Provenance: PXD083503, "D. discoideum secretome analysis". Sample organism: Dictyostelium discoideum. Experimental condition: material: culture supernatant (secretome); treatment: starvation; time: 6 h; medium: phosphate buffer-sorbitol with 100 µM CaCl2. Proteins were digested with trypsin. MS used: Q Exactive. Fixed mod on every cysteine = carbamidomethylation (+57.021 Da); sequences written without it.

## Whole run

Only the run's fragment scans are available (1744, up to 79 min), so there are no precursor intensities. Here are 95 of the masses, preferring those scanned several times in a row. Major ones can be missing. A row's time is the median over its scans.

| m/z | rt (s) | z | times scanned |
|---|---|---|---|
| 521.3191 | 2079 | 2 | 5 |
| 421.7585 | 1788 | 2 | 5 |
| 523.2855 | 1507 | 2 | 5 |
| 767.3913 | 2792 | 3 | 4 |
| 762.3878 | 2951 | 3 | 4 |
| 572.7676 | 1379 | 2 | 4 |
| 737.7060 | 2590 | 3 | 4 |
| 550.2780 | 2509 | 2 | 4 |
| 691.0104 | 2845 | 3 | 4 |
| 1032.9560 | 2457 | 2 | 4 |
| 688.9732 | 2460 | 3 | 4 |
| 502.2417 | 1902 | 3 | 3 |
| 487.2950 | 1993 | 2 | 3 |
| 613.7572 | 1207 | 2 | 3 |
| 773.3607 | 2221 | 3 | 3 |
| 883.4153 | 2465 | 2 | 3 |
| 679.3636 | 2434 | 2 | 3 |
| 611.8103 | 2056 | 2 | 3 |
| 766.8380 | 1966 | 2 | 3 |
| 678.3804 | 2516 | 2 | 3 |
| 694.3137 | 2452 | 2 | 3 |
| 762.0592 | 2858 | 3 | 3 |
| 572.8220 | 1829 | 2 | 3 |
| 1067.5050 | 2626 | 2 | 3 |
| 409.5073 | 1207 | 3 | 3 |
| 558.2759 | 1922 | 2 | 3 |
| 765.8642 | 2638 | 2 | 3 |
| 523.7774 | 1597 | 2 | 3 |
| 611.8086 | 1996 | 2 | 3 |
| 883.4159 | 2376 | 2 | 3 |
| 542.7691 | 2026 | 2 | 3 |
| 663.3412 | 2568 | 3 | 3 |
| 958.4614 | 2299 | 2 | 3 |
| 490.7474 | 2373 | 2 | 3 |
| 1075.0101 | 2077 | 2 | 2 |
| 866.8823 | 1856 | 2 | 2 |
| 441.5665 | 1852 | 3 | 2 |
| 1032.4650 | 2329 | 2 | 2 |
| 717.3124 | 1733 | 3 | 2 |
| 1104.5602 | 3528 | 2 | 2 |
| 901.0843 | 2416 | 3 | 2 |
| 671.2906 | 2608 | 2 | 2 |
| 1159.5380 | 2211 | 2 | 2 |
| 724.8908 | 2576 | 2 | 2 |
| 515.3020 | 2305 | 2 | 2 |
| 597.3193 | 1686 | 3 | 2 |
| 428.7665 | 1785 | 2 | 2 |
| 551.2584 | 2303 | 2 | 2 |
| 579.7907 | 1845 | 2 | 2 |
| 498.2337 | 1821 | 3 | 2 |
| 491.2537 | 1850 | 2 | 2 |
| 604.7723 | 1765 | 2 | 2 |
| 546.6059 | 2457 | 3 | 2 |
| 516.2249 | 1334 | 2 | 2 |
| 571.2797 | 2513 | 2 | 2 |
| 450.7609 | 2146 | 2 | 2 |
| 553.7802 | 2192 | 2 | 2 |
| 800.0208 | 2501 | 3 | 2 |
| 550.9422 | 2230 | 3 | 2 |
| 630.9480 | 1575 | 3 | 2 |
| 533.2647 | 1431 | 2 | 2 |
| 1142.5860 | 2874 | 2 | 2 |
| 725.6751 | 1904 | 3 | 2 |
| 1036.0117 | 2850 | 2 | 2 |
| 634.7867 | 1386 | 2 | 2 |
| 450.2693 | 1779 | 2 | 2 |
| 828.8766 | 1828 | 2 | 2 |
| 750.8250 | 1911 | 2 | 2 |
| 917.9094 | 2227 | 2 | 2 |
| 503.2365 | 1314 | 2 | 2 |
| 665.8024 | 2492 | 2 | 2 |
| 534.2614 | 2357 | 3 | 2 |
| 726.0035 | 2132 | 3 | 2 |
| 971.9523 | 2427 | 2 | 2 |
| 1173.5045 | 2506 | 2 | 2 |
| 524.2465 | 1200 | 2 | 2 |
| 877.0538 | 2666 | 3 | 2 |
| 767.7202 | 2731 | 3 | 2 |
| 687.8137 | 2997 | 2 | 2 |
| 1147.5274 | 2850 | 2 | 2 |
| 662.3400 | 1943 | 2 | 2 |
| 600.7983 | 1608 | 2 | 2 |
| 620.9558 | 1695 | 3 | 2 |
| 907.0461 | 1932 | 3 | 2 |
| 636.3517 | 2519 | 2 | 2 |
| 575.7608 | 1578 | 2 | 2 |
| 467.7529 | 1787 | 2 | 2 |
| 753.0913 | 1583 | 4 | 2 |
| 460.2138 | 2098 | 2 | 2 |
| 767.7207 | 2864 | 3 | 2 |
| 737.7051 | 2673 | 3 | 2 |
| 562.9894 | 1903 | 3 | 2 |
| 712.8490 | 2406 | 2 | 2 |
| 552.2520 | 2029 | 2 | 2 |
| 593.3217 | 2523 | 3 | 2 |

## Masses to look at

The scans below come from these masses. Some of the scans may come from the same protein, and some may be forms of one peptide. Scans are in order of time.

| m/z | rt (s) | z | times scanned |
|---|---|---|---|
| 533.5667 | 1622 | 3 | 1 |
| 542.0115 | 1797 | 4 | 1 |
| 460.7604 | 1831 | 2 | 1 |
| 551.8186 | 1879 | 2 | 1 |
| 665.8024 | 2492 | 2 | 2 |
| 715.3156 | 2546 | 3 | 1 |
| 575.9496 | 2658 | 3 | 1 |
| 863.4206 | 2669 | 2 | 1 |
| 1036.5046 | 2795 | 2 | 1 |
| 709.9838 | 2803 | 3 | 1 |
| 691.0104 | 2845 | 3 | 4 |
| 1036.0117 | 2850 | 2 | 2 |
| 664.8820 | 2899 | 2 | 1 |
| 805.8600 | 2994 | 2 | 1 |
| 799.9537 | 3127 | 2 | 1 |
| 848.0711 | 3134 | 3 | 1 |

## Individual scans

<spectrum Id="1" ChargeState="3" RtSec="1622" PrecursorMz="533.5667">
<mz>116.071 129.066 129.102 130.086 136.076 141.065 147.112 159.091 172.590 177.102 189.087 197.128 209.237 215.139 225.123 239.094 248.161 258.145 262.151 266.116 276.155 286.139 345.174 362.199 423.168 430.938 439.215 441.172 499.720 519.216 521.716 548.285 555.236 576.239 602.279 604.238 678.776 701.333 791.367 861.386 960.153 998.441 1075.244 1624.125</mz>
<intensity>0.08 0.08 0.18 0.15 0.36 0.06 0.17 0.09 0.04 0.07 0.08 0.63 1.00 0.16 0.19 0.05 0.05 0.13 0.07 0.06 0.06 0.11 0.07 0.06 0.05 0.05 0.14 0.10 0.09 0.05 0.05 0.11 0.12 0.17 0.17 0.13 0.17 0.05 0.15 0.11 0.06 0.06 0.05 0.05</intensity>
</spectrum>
Leading candidate: ELDDQHCVYYEK
Confidence: confident
Close rivals: none
Peak assignments: 129.102 [y(1)-H2O] | 130.086 [y(1)-NH3] | 136.076 [imm Y] | 147.112 [y(1)] | 215.139 [a(2)] | 225.123 [b(2)-H2O] | 258.145 [y(2)-H2O] | 276.155 [y(2)] | 423.168 [CVY internal] | 439.215 [y(3)] | 499.720 [y(7)++] | 555.236 [y(8)-NH3++] | 602.279 [y(4)] | 678.776 [y(10)++] | 861.386 [y(6)] | 998.441 [y(7)]

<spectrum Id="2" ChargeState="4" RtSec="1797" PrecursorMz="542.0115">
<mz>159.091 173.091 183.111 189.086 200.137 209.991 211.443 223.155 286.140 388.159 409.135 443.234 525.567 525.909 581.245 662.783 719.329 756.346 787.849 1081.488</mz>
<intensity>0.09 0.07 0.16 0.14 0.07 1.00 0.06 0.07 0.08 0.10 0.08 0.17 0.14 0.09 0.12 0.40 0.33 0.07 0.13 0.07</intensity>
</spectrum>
Leading candidate: QVLSYHIYCATDRDGNPR
Confidence: possible
Close rivals: none
Peak assignments: 200.137 [a(2)] | 388.159 [SYH internal] | 443.234 [y(4)] | 525.567 [y(13)+++] | 581.245 [y(10)++] | 662.783 [y(11)++] | 719.329 [y(12)++] | 787.849 [y(13)++]

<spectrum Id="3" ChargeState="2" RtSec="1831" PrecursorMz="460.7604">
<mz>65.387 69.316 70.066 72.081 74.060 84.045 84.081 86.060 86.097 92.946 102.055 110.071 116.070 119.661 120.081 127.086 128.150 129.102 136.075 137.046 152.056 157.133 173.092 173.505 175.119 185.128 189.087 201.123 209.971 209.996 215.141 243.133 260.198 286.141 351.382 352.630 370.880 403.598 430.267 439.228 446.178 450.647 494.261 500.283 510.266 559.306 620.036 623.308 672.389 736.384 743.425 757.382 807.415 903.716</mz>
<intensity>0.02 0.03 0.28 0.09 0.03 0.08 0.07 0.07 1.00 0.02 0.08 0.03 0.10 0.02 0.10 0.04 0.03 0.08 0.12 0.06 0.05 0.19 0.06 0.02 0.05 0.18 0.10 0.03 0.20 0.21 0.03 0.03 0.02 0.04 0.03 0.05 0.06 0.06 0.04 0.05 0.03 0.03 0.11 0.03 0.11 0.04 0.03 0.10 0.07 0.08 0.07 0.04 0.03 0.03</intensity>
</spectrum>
Leading candidate: LAIESM(ox)LK
Confidence: likely
Close rivals: none
Peak assignments: 84.045 [imm E-H2O] | 84.081 [imm K-NH3] | 86.097 [imm L/I] | 102.055 [imm E] | 129.102 [y(1)-H2O] | 157.133 [a(2)] | 185.128 [b(2)] | 260.198 [y(2)] | 430.267 [y(4)-CH4SO] | 494.261 [y(4)] | 559.306 [y(5)-CH4SO] | 623.308 [y(5)] | 672.389 [y(6)-CH4SO] | 736.384 [y(6)] | 743.425 [y(7)-CH4SO] | 807.415 [y(7)]
Apparently also in the isolation window: TRLEQEIATYR, 3+, precursor 460.58. Ions: 175.119 [y(1)] | 439.228 [y(3)] | 500.283 [b(4)] | 510.266 [y(4)] | 757.382 [b(6)]

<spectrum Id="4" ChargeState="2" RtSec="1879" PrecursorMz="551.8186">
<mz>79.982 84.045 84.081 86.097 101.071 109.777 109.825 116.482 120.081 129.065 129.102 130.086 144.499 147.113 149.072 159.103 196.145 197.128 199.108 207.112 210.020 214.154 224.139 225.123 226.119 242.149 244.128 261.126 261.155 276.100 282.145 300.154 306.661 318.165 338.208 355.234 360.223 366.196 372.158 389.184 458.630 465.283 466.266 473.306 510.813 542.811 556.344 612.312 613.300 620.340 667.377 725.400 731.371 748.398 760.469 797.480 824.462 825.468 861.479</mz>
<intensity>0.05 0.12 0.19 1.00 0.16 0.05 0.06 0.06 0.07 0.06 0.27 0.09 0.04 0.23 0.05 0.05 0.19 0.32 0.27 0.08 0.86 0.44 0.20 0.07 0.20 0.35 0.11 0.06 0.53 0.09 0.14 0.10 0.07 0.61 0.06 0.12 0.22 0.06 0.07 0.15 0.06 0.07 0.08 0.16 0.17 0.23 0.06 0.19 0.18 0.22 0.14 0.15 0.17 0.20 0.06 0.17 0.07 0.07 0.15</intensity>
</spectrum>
Leading candidate: QLIQM(ox)IVNK
Confidence: confident
Close rivals: none
Peak assignments: 84.045 [imm Q-NH3] | 84.081 [imm K-NH3] | 86.097 [imm L/I] | 101.071 [a(1)] | 129.102 [y(1)-H2O] | 130.086 [y(1)-NH3] | 147.113 [y(1)] | 214.154 [a(2)] | 224.139 [b(2)-H2O] | 225.123 [b(2)-NH3] | 242.149 [b(2)] | 244.128 [y(2)-NH3] | 261.126 [M(ox)I internal] | 261.155 [y(2)] | 276.100 [QM(ox) internal] | 338.208 [b(3)-NH3] | 355.234 [b(3)] | 360.223 [y(3)] | 389.184 [IQM(ox) internal] | 465.283 [b(4)-H2O] | 466.266 [b(4)-NH3] | 473.306 [y(4)] | 542.811 [prec-H2O++] | 556.344 [y(5)-CH4SO] | 612.312 [b(5)-H2O] | 613.300 [b(5)-NH3] | 620.340 [y(5)] | 725.400 [b(6)-H2O] | 731.371 [y(6)-NH3] | 748.398 [y(6)] | 797.480 [y(7)-CH4SO] | 824.462 [b(7)-H2O] | 825.468 [b(7)-H2O 13C] | 861.479 [y(7)]

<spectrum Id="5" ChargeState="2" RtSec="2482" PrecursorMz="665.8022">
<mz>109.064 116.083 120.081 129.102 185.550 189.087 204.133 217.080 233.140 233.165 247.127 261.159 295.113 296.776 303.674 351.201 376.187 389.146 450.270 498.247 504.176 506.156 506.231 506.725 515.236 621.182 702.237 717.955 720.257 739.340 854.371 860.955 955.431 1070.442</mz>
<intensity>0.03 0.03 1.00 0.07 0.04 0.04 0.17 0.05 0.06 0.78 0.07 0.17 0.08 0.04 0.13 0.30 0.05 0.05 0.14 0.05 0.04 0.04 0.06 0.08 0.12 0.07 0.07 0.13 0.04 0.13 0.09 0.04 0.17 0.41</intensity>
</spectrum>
Leading candidate: FLDTDCEVFGK
Confidence: confident
Close rivals: none
Peak assignments: 120.081 [imm F] | 129.102 [y(1)-H2O] | 189.087 [DT-CO internal] | 204.133 [y(2)] | 217.080 [DT internal] | 233.165 [a(2)] | 261.159 [b(2)] | 351.201 [y(3)] | 376.187 [b(3)] | 389.146 [CEV internal] | 450.270 [y(4)] | 504.176 [DCEV internal] | 506.156 [TDCE internal] | 739.340 [y(6)] | 854.371 [y(7)] | 1070.442 [y(9)]

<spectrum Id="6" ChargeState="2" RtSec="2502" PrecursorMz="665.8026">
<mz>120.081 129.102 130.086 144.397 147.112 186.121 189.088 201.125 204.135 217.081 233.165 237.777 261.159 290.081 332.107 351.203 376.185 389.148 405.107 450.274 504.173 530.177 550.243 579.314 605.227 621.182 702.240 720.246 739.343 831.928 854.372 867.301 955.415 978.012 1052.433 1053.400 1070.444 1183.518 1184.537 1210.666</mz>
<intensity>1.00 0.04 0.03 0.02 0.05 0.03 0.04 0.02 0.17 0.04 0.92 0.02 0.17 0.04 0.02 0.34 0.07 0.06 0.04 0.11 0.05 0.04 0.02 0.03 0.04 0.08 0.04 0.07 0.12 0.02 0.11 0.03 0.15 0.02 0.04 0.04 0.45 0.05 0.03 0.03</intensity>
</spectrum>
The same precursor as scan 5 and at about the same time. Recurring here: scan 5's b(2), b(3), y(2), y(3), y(4), y(6), y(7) and y(9).
Leading candidate: FLDTDCEVFGK
Confidence: confident
Close rivals: none
Peak assignments: 120.081 [imm F] | 129.102 [y(1)-H2O] | 130.086 [y(1)-NH3] | 147.112 [y(1)] | 189.088 [DT-CO internal] | 204.135 [y(2)] | 217.081 [DT internal] | 233.165 [a(2)] | 261.159 [b(2)] | 290.081 [CE internal] | 332.107 [DTD internal] | 351.203 [y(3)] | 376.185 [b(3)] | 389.148 [CEV internal] | 405.107 [DCE internal] | 450.274 [y(4)] | 504.173 [DCEV internal] | 579.314 [y(5)] | 739.343 [y(6)] | 854.372 [y(7)] | 955.415 [y(8)] | 1052.433 [y(9)-H2O] | 1070.444 [y(9)] | 1183.518 [y(10)]

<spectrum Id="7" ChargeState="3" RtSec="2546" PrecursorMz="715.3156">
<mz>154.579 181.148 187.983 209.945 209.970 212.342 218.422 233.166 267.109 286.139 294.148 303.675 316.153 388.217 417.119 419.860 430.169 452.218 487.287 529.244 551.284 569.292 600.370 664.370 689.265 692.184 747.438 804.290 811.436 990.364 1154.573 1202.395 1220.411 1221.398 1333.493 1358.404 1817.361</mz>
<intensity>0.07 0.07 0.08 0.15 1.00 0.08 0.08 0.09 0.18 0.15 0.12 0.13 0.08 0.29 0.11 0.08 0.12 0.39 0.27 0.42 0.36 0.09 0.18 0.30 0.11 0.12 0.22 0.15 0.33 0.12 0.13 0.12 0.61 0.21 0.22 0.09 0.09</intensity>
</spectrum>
Leading candidate: HEYVCDGEDDIFLVSAM(ox)K
Confidence: confident
Close rivals: none
Peak assignments: 267.109 [b(2)] | 294.148 [y(2)] | 388.217 [y(4)-CH4SO] | 430.169 [b(3)] | 452.218 [y(4)] | 487.287 [y(5)-CH4SO] | 529.244 [b(4)] | 551.284 [y(5)] | 600.370 [y(6)-CH4SO] | 664.370 [y(6)] | 689.265 [b(5)] | 747.438 [y(7)-CH4SO] | 804.290 [b(6)] | 811.436 [y(7)] | 990.364 [b(8)] | 1154.573 [y(10)] | 1202.395 [b(10)-H2O] | 1220.411 [b(10)] | 1333.493 [b(11)]

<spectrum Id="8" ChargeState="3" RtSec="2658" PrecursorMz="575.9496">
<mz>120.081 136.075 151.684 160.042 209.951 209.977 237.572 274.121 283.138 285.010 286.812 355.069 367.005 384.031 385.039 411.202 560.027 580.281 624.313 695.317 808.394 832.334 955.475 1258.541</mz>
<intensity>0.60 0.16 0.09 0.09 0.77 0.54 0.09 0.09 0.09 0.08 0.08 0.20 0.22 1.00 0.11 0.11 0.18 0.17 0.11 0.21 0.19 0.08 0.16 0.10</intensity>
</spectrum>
Leading candidate: VNPANQFFIDQYNR
Confidence: probable
Close rivals: none
Peak assignments: 120.081 [imm F] | 136.075 [imm Y] | 411.202 [PANQ internal] | 580.281 [y(4)] | 624.313 [b(6)] | 695.317 [y(5)] | 808.394 [y(6)] | 955.475 [y(7)]

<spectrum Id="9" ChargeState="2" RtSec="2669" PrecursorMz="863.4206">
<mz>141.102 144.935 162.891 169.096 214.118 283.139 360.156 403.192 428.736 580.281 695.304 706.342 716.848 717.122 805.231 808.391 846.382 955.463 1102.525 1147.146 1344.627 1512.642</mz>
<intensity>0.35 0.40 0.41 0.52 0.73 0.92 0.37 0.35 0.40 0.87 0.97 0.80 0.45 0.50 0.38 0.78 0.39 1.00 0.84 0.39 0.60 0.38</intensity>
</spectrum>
Same neutral mass as scan 8, in a different charge state and at about the same time. The peaks in common include scan 8's y(4), y(5), y(6) and y(7).
Leading candidate: VNPANQFFIDQYNR
Confidence: confident
Close rivals: none
Peak assignments: 141.102 [PA-CO internal] | 169.096 [PA internal] | 214.118 [b(2)] | 283.139 [NPA internal] | 580.281 [y(4)] | 695.304 [y(5)] | 808.391 [y(6)] | 955.463 [y(7)] | 1102.525 [y(8)] | 1344.627 [y(10)]

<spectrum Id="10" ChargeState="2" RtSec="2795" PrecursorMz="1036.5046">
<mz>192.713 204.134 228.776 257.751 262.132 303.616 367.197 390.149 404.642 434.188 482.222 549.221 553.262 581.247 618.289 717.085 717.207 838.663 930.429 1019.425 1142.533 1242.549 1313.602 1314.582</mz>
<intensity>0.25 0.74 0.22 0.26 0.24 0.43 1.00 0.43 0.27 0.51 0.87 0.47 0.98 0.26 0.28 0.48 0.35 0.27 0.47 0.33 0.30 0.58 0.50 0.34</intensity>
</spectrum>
Leading candidate: VIPSSFQATCDSLIAN(deam)YGK
Confidence: probable
Close rivals: none
Peak assignments: 204.134 [y(2)] | 367.197 [y(3)] | 482.222 [y(4)] | 553.262 [y(5)] | 618.289 [PSSFQA internal] | 930.429 [y(17)++] | 1242.549 [y(11)] | 1313.602 [y(12)]

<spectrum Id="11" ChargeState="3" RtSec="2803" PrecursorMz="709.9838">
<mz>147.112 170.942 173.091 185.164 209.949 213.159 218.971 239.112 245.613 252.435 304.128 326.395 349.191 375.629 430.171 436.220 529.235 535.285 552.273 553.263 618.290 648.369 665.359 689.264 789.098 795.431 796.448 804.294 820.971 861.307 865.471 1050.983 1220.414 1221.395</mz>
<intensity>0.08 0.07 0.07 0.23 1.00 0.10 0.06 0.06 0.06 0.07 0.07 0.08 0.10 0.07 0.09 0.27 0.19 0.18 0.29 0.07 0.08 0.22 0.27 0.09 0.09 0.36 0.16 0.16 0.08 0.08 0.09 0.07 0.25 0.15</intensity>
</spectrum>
Against scan 7, this peptide measures about 16.00 Da lighter. Shared peaks include scan 7's b(3), b(4), b(5), b(6) and b(10). Moved by the same mass: scan 7's y(4) to 436.220, y(5) to 535.285, y(6) to 648.369, y(7) to 795.431.
Leading candidate: HEYVCDGEDDIFLVSAMK
Confidence: confident
Close rivals: none
Peak assignments: 147.112 [y(1)] | 239.112 [a(2)] | 349.191 [y(3)] | 430.171 [b(3)] | 436.220 [y(4)] | 529.235 [b(4)] | 535.285 [y(5)] | 648.369 [y(6)] | 689.264 [b(5)] | 795.431 [y(7)] | 804.294 [b(6)] | 861.307 [b(7)] | 1220.414 [b(10)]

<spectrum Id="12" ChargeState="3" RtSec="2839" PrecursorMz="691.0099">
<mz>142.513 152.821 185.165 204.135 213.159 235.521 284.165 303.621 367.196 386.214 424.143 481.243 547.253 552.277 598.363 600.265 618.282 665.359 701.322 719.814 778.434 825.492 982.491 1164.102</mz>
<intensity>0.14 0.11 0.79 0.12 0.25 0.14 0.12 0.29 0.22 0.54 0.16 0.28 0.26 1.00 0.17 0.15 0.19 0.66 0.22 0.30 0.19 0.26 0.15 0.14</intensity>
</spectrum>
Relative to scan 10, the neutral mass is about 0.99 Da lighter. Recurring here: that scan's y(2) and y(3). Shifted by that mass: that scan's y(4) to 481.243, y(5) to 552.277.
Leading candidate: VIPSSFQATCDSLIANYGK
Confidence: probable
Close rivals: none
Peak assignments: 185.165 [a(2)] | 204.135 [y(2)] | 213.159 [b(2)] | 367.196 [y(3)] | 481.243 [y(4)] | 547.253 [PSSFQ internal] | 552.277 [y(5)] | 665.359 [y(6)] | 778.434 [y(7)]

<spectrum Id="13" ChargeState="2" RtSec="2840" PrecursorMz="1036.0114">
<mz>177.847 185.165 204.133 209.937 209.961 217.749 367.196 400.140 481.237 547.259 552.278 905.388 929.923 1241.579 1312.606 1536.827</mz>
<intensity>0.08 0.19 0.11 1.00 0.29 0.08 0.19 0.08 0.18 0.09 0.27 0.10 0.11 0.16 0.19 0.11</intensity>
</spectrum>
The same neutral mass as scan 12, at another charge and at about the same time. Shared peaks include that scan's y(2), y(3), y(4) and y(5).
Leading candidate: VIPSSFQATCDSLIANYGK
Confidence: probable
Close rivals: none
Peak assignments: 185.165 [a(2)] | 204.133 [y(2)] | 367.196 [y(3)] | 481.237 [y(4)] | 552.278 [y(5)] | 929.923 [y(17)++] | 1241.579 [y(11)] | 1312.606 [y(12)]

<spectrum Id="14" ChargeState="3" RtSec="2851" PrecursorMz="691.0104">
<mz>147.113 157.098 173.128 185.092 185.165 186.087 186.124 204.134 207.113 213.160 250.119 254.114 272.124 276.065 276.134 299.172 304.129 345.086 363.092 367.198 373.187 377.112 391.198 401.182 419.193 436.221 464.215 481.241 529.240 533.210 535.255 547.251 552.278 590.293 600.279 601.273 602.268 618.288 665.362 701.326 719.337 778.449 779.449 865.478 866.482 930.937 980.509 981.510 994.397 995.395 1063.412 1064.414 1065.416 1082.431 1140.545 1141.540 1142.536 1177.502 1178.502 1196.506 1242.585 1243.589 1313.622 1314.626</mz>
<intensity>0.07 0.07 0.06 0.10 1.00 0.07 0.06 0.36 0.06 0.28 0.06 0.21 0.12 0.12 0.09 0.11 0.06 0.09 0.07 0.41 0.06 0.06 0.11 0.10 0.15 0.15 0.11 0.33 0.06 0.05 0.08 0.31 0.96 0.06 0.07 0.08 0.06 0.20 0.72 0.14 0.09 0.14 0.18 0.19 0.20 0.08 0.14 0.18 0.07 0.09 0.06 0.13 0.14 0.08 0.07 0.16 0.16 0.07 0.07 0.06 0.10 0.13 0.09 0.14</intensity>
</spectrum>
The same neutral mass as scan 13, in a different charge state and at about the same time. The peaks in common include that scan's y(2), y(3), y(4) and y(5).
Leading candidate: VIPSSFQATCDSLIANYGK
Confidence: confident
Close rivals: none
Peak assignments: 147.113 [y(1)] | 157.098 [PS-CO internal] | 185.092 [PS internal] | 185.165 [a(2)] | 186.087 [AN internal] | 186.124 [y(2)-H2O] | 204.134 [y(2)] | 213.160 [b(2)] | 254.114 [PSS-H2O internal] | 272.124 [PSS internal] | 276.065 [CD internal] | 276.134 [FQ internal] | 299.172 [IAN internal] | 367.198 [y(3)] | 377.112 [TCD internal] | 419.193 [PSSF internal] | 464.215 [y(4)-NH3] | 481.241 [y(4)] | 535.255 [y(5)-NH3] | 547.251 [PSSFQ internal] | 552.278 [y(5)] | 618.288 [PSSFQA internal] | 665.362 [y(6)] | 778.449 [y(7)] | 865.478 [y(8)] | 866.482 [y(8) 13C] | 980.509 [y(9)] | 1140.545 [y(10)]

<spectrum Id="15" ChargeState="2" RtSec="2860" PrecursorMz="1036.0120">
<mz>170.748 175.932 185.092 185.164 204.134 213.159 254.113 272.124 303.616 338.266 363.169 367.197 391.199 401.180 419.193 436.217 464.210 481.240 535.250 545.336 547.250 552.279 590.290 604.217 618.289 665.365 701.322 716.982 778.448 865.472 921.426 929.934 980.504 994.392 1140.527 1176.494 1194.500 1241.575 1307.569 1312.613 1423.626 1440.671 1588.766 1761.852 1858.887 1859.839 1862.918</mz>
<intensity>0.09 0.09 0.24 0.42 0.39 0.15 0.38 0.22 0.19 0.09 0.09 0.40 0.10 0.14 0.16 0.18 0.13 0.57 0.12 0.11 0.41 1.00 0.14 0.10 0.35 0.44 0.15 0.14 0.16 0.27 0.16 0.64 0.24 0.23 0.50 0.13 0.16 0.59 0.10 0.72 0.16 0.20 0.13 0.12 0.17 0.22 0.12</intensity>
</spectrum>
The same neutral mass as scan 14, at another charge and at about the same time. Recurring here: scan 14's y(3), y(4), y(5), y(6), y(7), y(8), y(9) and y(10).
Leading candidate: VIPSSFQATCDSLIANYGK
Confidence: confident
Close rivals: none
Peak assignments: 185.092 [PS internal] | 185.164 [a(2)] | 204.134 [y(2)] | 213.159 [b(2)] | 254.113 [PSS-H2O internal] | 272.124 [PSS internal] | 367.197 [y(3)] | 419.193 [PSSF internal] | 464.210 [y(4)-NH3] | 481.240 [y(4)] | 535.250 [y(5)-NH3] | 547.250 [PSSFQ internal] | 552.279 [y(5)] | 618.289 [PSSFQA internal] | 665.365 [y(6)] | 778.448 [y(7)] | 865.472 [y(8)] | 921.426 [y(17)-NH3++] | 929.934 [y(17)++] | 980.504 [y(9)] | 1140.527 [y(10)] | 1241.575 [y(11)] | 1312.613 [y(12)] | 1423.626 [y(13)-NH3] | 1440.671 [y(13)] | 1858.887 [y(17)]

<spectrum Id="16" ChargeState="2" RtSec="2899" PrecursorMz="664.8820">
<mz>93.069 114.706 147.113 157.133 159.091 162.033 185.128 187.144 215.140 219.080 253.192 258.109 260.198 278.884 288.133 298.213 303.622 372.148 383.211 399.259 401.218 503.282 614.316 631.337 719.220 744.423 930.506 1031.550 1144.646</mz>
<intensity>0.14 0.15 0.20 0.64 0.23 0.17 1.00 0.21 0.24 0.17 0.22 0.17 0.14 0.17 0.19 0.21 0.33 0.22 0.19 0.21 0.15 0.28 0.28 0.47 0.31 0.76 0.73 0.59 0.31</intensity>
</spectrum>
Leading candidate: LALTWIQENIK
Confidence: confident
Close rivals: none
Peak assignments: 147.113 [y(1)] | 157.133 [a(2)] | 159.091 [imm W] | 185.128 [b(2)] | 187.144 [LT-CO internal] | 215.140 [LT internal] | 258.109 [QE internal] | 260.198 [y(2)] | 288.133 [TW internal] | 298.213 [b(3)] | 372.148 [QEN internal] | 399.259 [b(4)] | 401.218 [LTW internal] | 503.282 [y(4)] | 614.316 [y(5)-NH3] | 631.337 [y(5)] | 744.423 [y(6)] | 930.506 [y(7)] | 1031.550 [y(8)] | 1144.646 [y(9)]

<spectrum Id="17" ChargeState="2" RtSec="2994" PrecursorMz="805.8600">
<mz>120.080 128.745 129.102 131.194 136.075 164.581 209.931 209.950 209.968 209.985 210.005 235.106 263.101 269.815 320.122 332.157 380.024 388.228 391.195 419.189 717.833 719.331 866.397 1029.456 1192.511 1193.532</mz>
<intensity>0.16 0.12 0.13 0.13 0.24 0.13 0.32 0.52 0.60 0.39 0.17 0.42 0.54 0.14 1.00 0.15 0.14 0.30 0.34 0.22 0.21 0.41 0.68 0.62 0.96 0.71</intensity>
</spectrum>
Leading candidate: DFGVYYFSEDVNR
Confidence: confident
Close rivals: none
Peak assignments: 120.080 [imm F] | 136.075 [imm Y] | 235.106 [a(2)] | 263.101 [b(2)] | 320.122 [b(3)] | 388.228 [y(3)] | 391.195 [a(4)] | 419.189 [b(4)] | 719.331 [y(6)] | 866.397 [y(7)] | 1029.456 [y(8)] | 1192.511 [y(9)]

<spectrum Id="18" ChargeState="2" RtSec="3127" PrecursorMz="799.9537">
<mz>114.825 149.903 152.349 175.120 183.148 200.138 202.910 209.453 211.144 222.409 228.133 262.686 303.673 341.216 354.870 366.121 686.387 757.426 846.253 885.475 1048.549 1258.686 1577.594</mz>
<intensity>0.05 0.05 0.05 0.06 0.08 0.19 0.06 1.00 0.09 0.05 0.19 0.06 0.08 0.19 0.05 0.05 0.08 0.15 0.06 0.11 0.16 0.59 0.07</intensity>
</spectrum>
Leading candidate: NLLPLYQAVNNAIR
Confidence: confident
Close rivals: none
Peak assignments: 175.120 [y(1)] | 183.148 [LP-CO internal] | 200.138 [a(2)] | 211.144 [LP internal] | 228.133 [b(2)] | 341.216 [b(3)] | 686.387 [y(6)] | 757.426 [y(7)] | 885.475 [y(8)] | 1048.549 [y(9)] | 1258.686 [y(11)]

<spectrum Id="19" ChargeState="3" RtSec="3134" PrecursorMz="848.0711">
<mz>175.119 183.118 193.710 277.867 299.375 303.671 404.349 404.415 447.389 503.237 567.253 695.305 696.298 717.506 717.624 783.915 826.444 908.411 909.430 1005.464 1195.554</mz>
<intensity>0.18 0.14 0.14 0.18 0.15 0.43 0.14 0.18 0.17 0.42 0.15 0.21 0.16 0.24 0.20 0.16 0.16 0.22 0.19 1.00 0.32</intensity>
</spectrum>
Leading candidate: ALTDLFHSYFPSGTPGGVQYNDR
Confidence: possible
Close rivals: none
Peak assignments: 175.119 [y(1)] | 503.237 [y(9)++] | 567.253 [y(4)] | 695.305 [y(5)] | 908.411 [y(8)] | 1005.464 [y(9)] | 1195.554 [b(10)]

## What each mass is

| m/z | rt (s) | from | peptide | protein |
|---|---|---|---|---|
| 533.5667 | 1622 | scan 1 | ELDDQHCVYYEK | Endoglycoceramidase (Q55CF6) |
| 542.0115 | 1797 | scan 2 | QVLSYHIYCATDRDGNPR (uncertain) | Endoglycoceramidase (Q55CF6), if the peptide is right |
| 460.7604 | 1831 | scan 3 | LAIESM(ox)LK (uncertain) | Carboxylic ester hydrolase (Q54RL3), if the peptide is right |
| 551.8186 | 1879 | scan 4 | QLIQM(ox)IVNK | Saposin B domain-containing protein (Q54LG3) |
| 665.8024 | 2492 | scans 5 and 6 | FLDTDCEVFGK | Saposin B domain-containing protein (Q54LG3) |
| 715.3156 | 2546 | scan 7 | HEYVCDGEDDIFLVSAM(ox)K | Endoglycoceramidase (Q55CF6) |
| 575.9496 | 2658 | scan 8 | VNPANQFFIDQYNR | Endoglycoceramidase (Q55CF6) |
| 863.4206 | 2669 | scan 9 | VNPANQFFIDQYNR | Endoglycoceramidase (Q55CF6) |
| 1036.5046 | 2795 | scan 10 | VIPSSFQATCDSLIAN(deam)YGK | Saposin B domain-containing protein (Q54LG3) |
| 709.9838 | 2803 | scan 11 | HEYVCDGEDDIFLVSAMK | Endoglycoceramidase (Q55CF6) |
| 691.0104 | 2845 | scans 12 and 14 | VIPSSFQATCDSLIANYGK | Saposin B domain-containing protein (Q54LG3) |
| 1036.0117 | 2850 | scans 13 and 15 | VIPSSFQATCDSLIANYGK | Saposin B domain-containing protein (Q54LG3) |
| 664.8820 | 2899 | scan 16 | LALTWIQENIK | Carboxylic ester hydrolase (Q54RL3) |
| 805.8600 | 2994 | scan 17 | DFGVYYFSEDVNR | Endoglycoceramidase (Q55CF6) |
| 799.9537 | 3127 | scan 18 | NLLPLYQAVNNAIR | Endoglycoceramidase (Q55CF6) |
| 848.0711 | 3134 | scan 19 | ALTDLFHSYFPSGTPGGVQYNDR (uncertain) | Endoglycoceramidase (Q55CF6), if the peptide is right |

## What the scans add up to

- Scans 1, 7, 8, 9, 11, 17 and 18: 5 peptides of Endoglycoceramidase (DDB_G0270074, Q55CF6). These scans cover residues 29-42, 181-193, 257-282 and 324-341 of its 509 residues. Scans 2 and 19 may belong here too.
- Scans 4, 5, 6, 10, 12, 13, 14 and 15: 3 peptides of Saposin B domain-containing protein (DDB_G0286651, Q54LG3). These scans cover residues 59-86 and 138-148 of its 334 residues.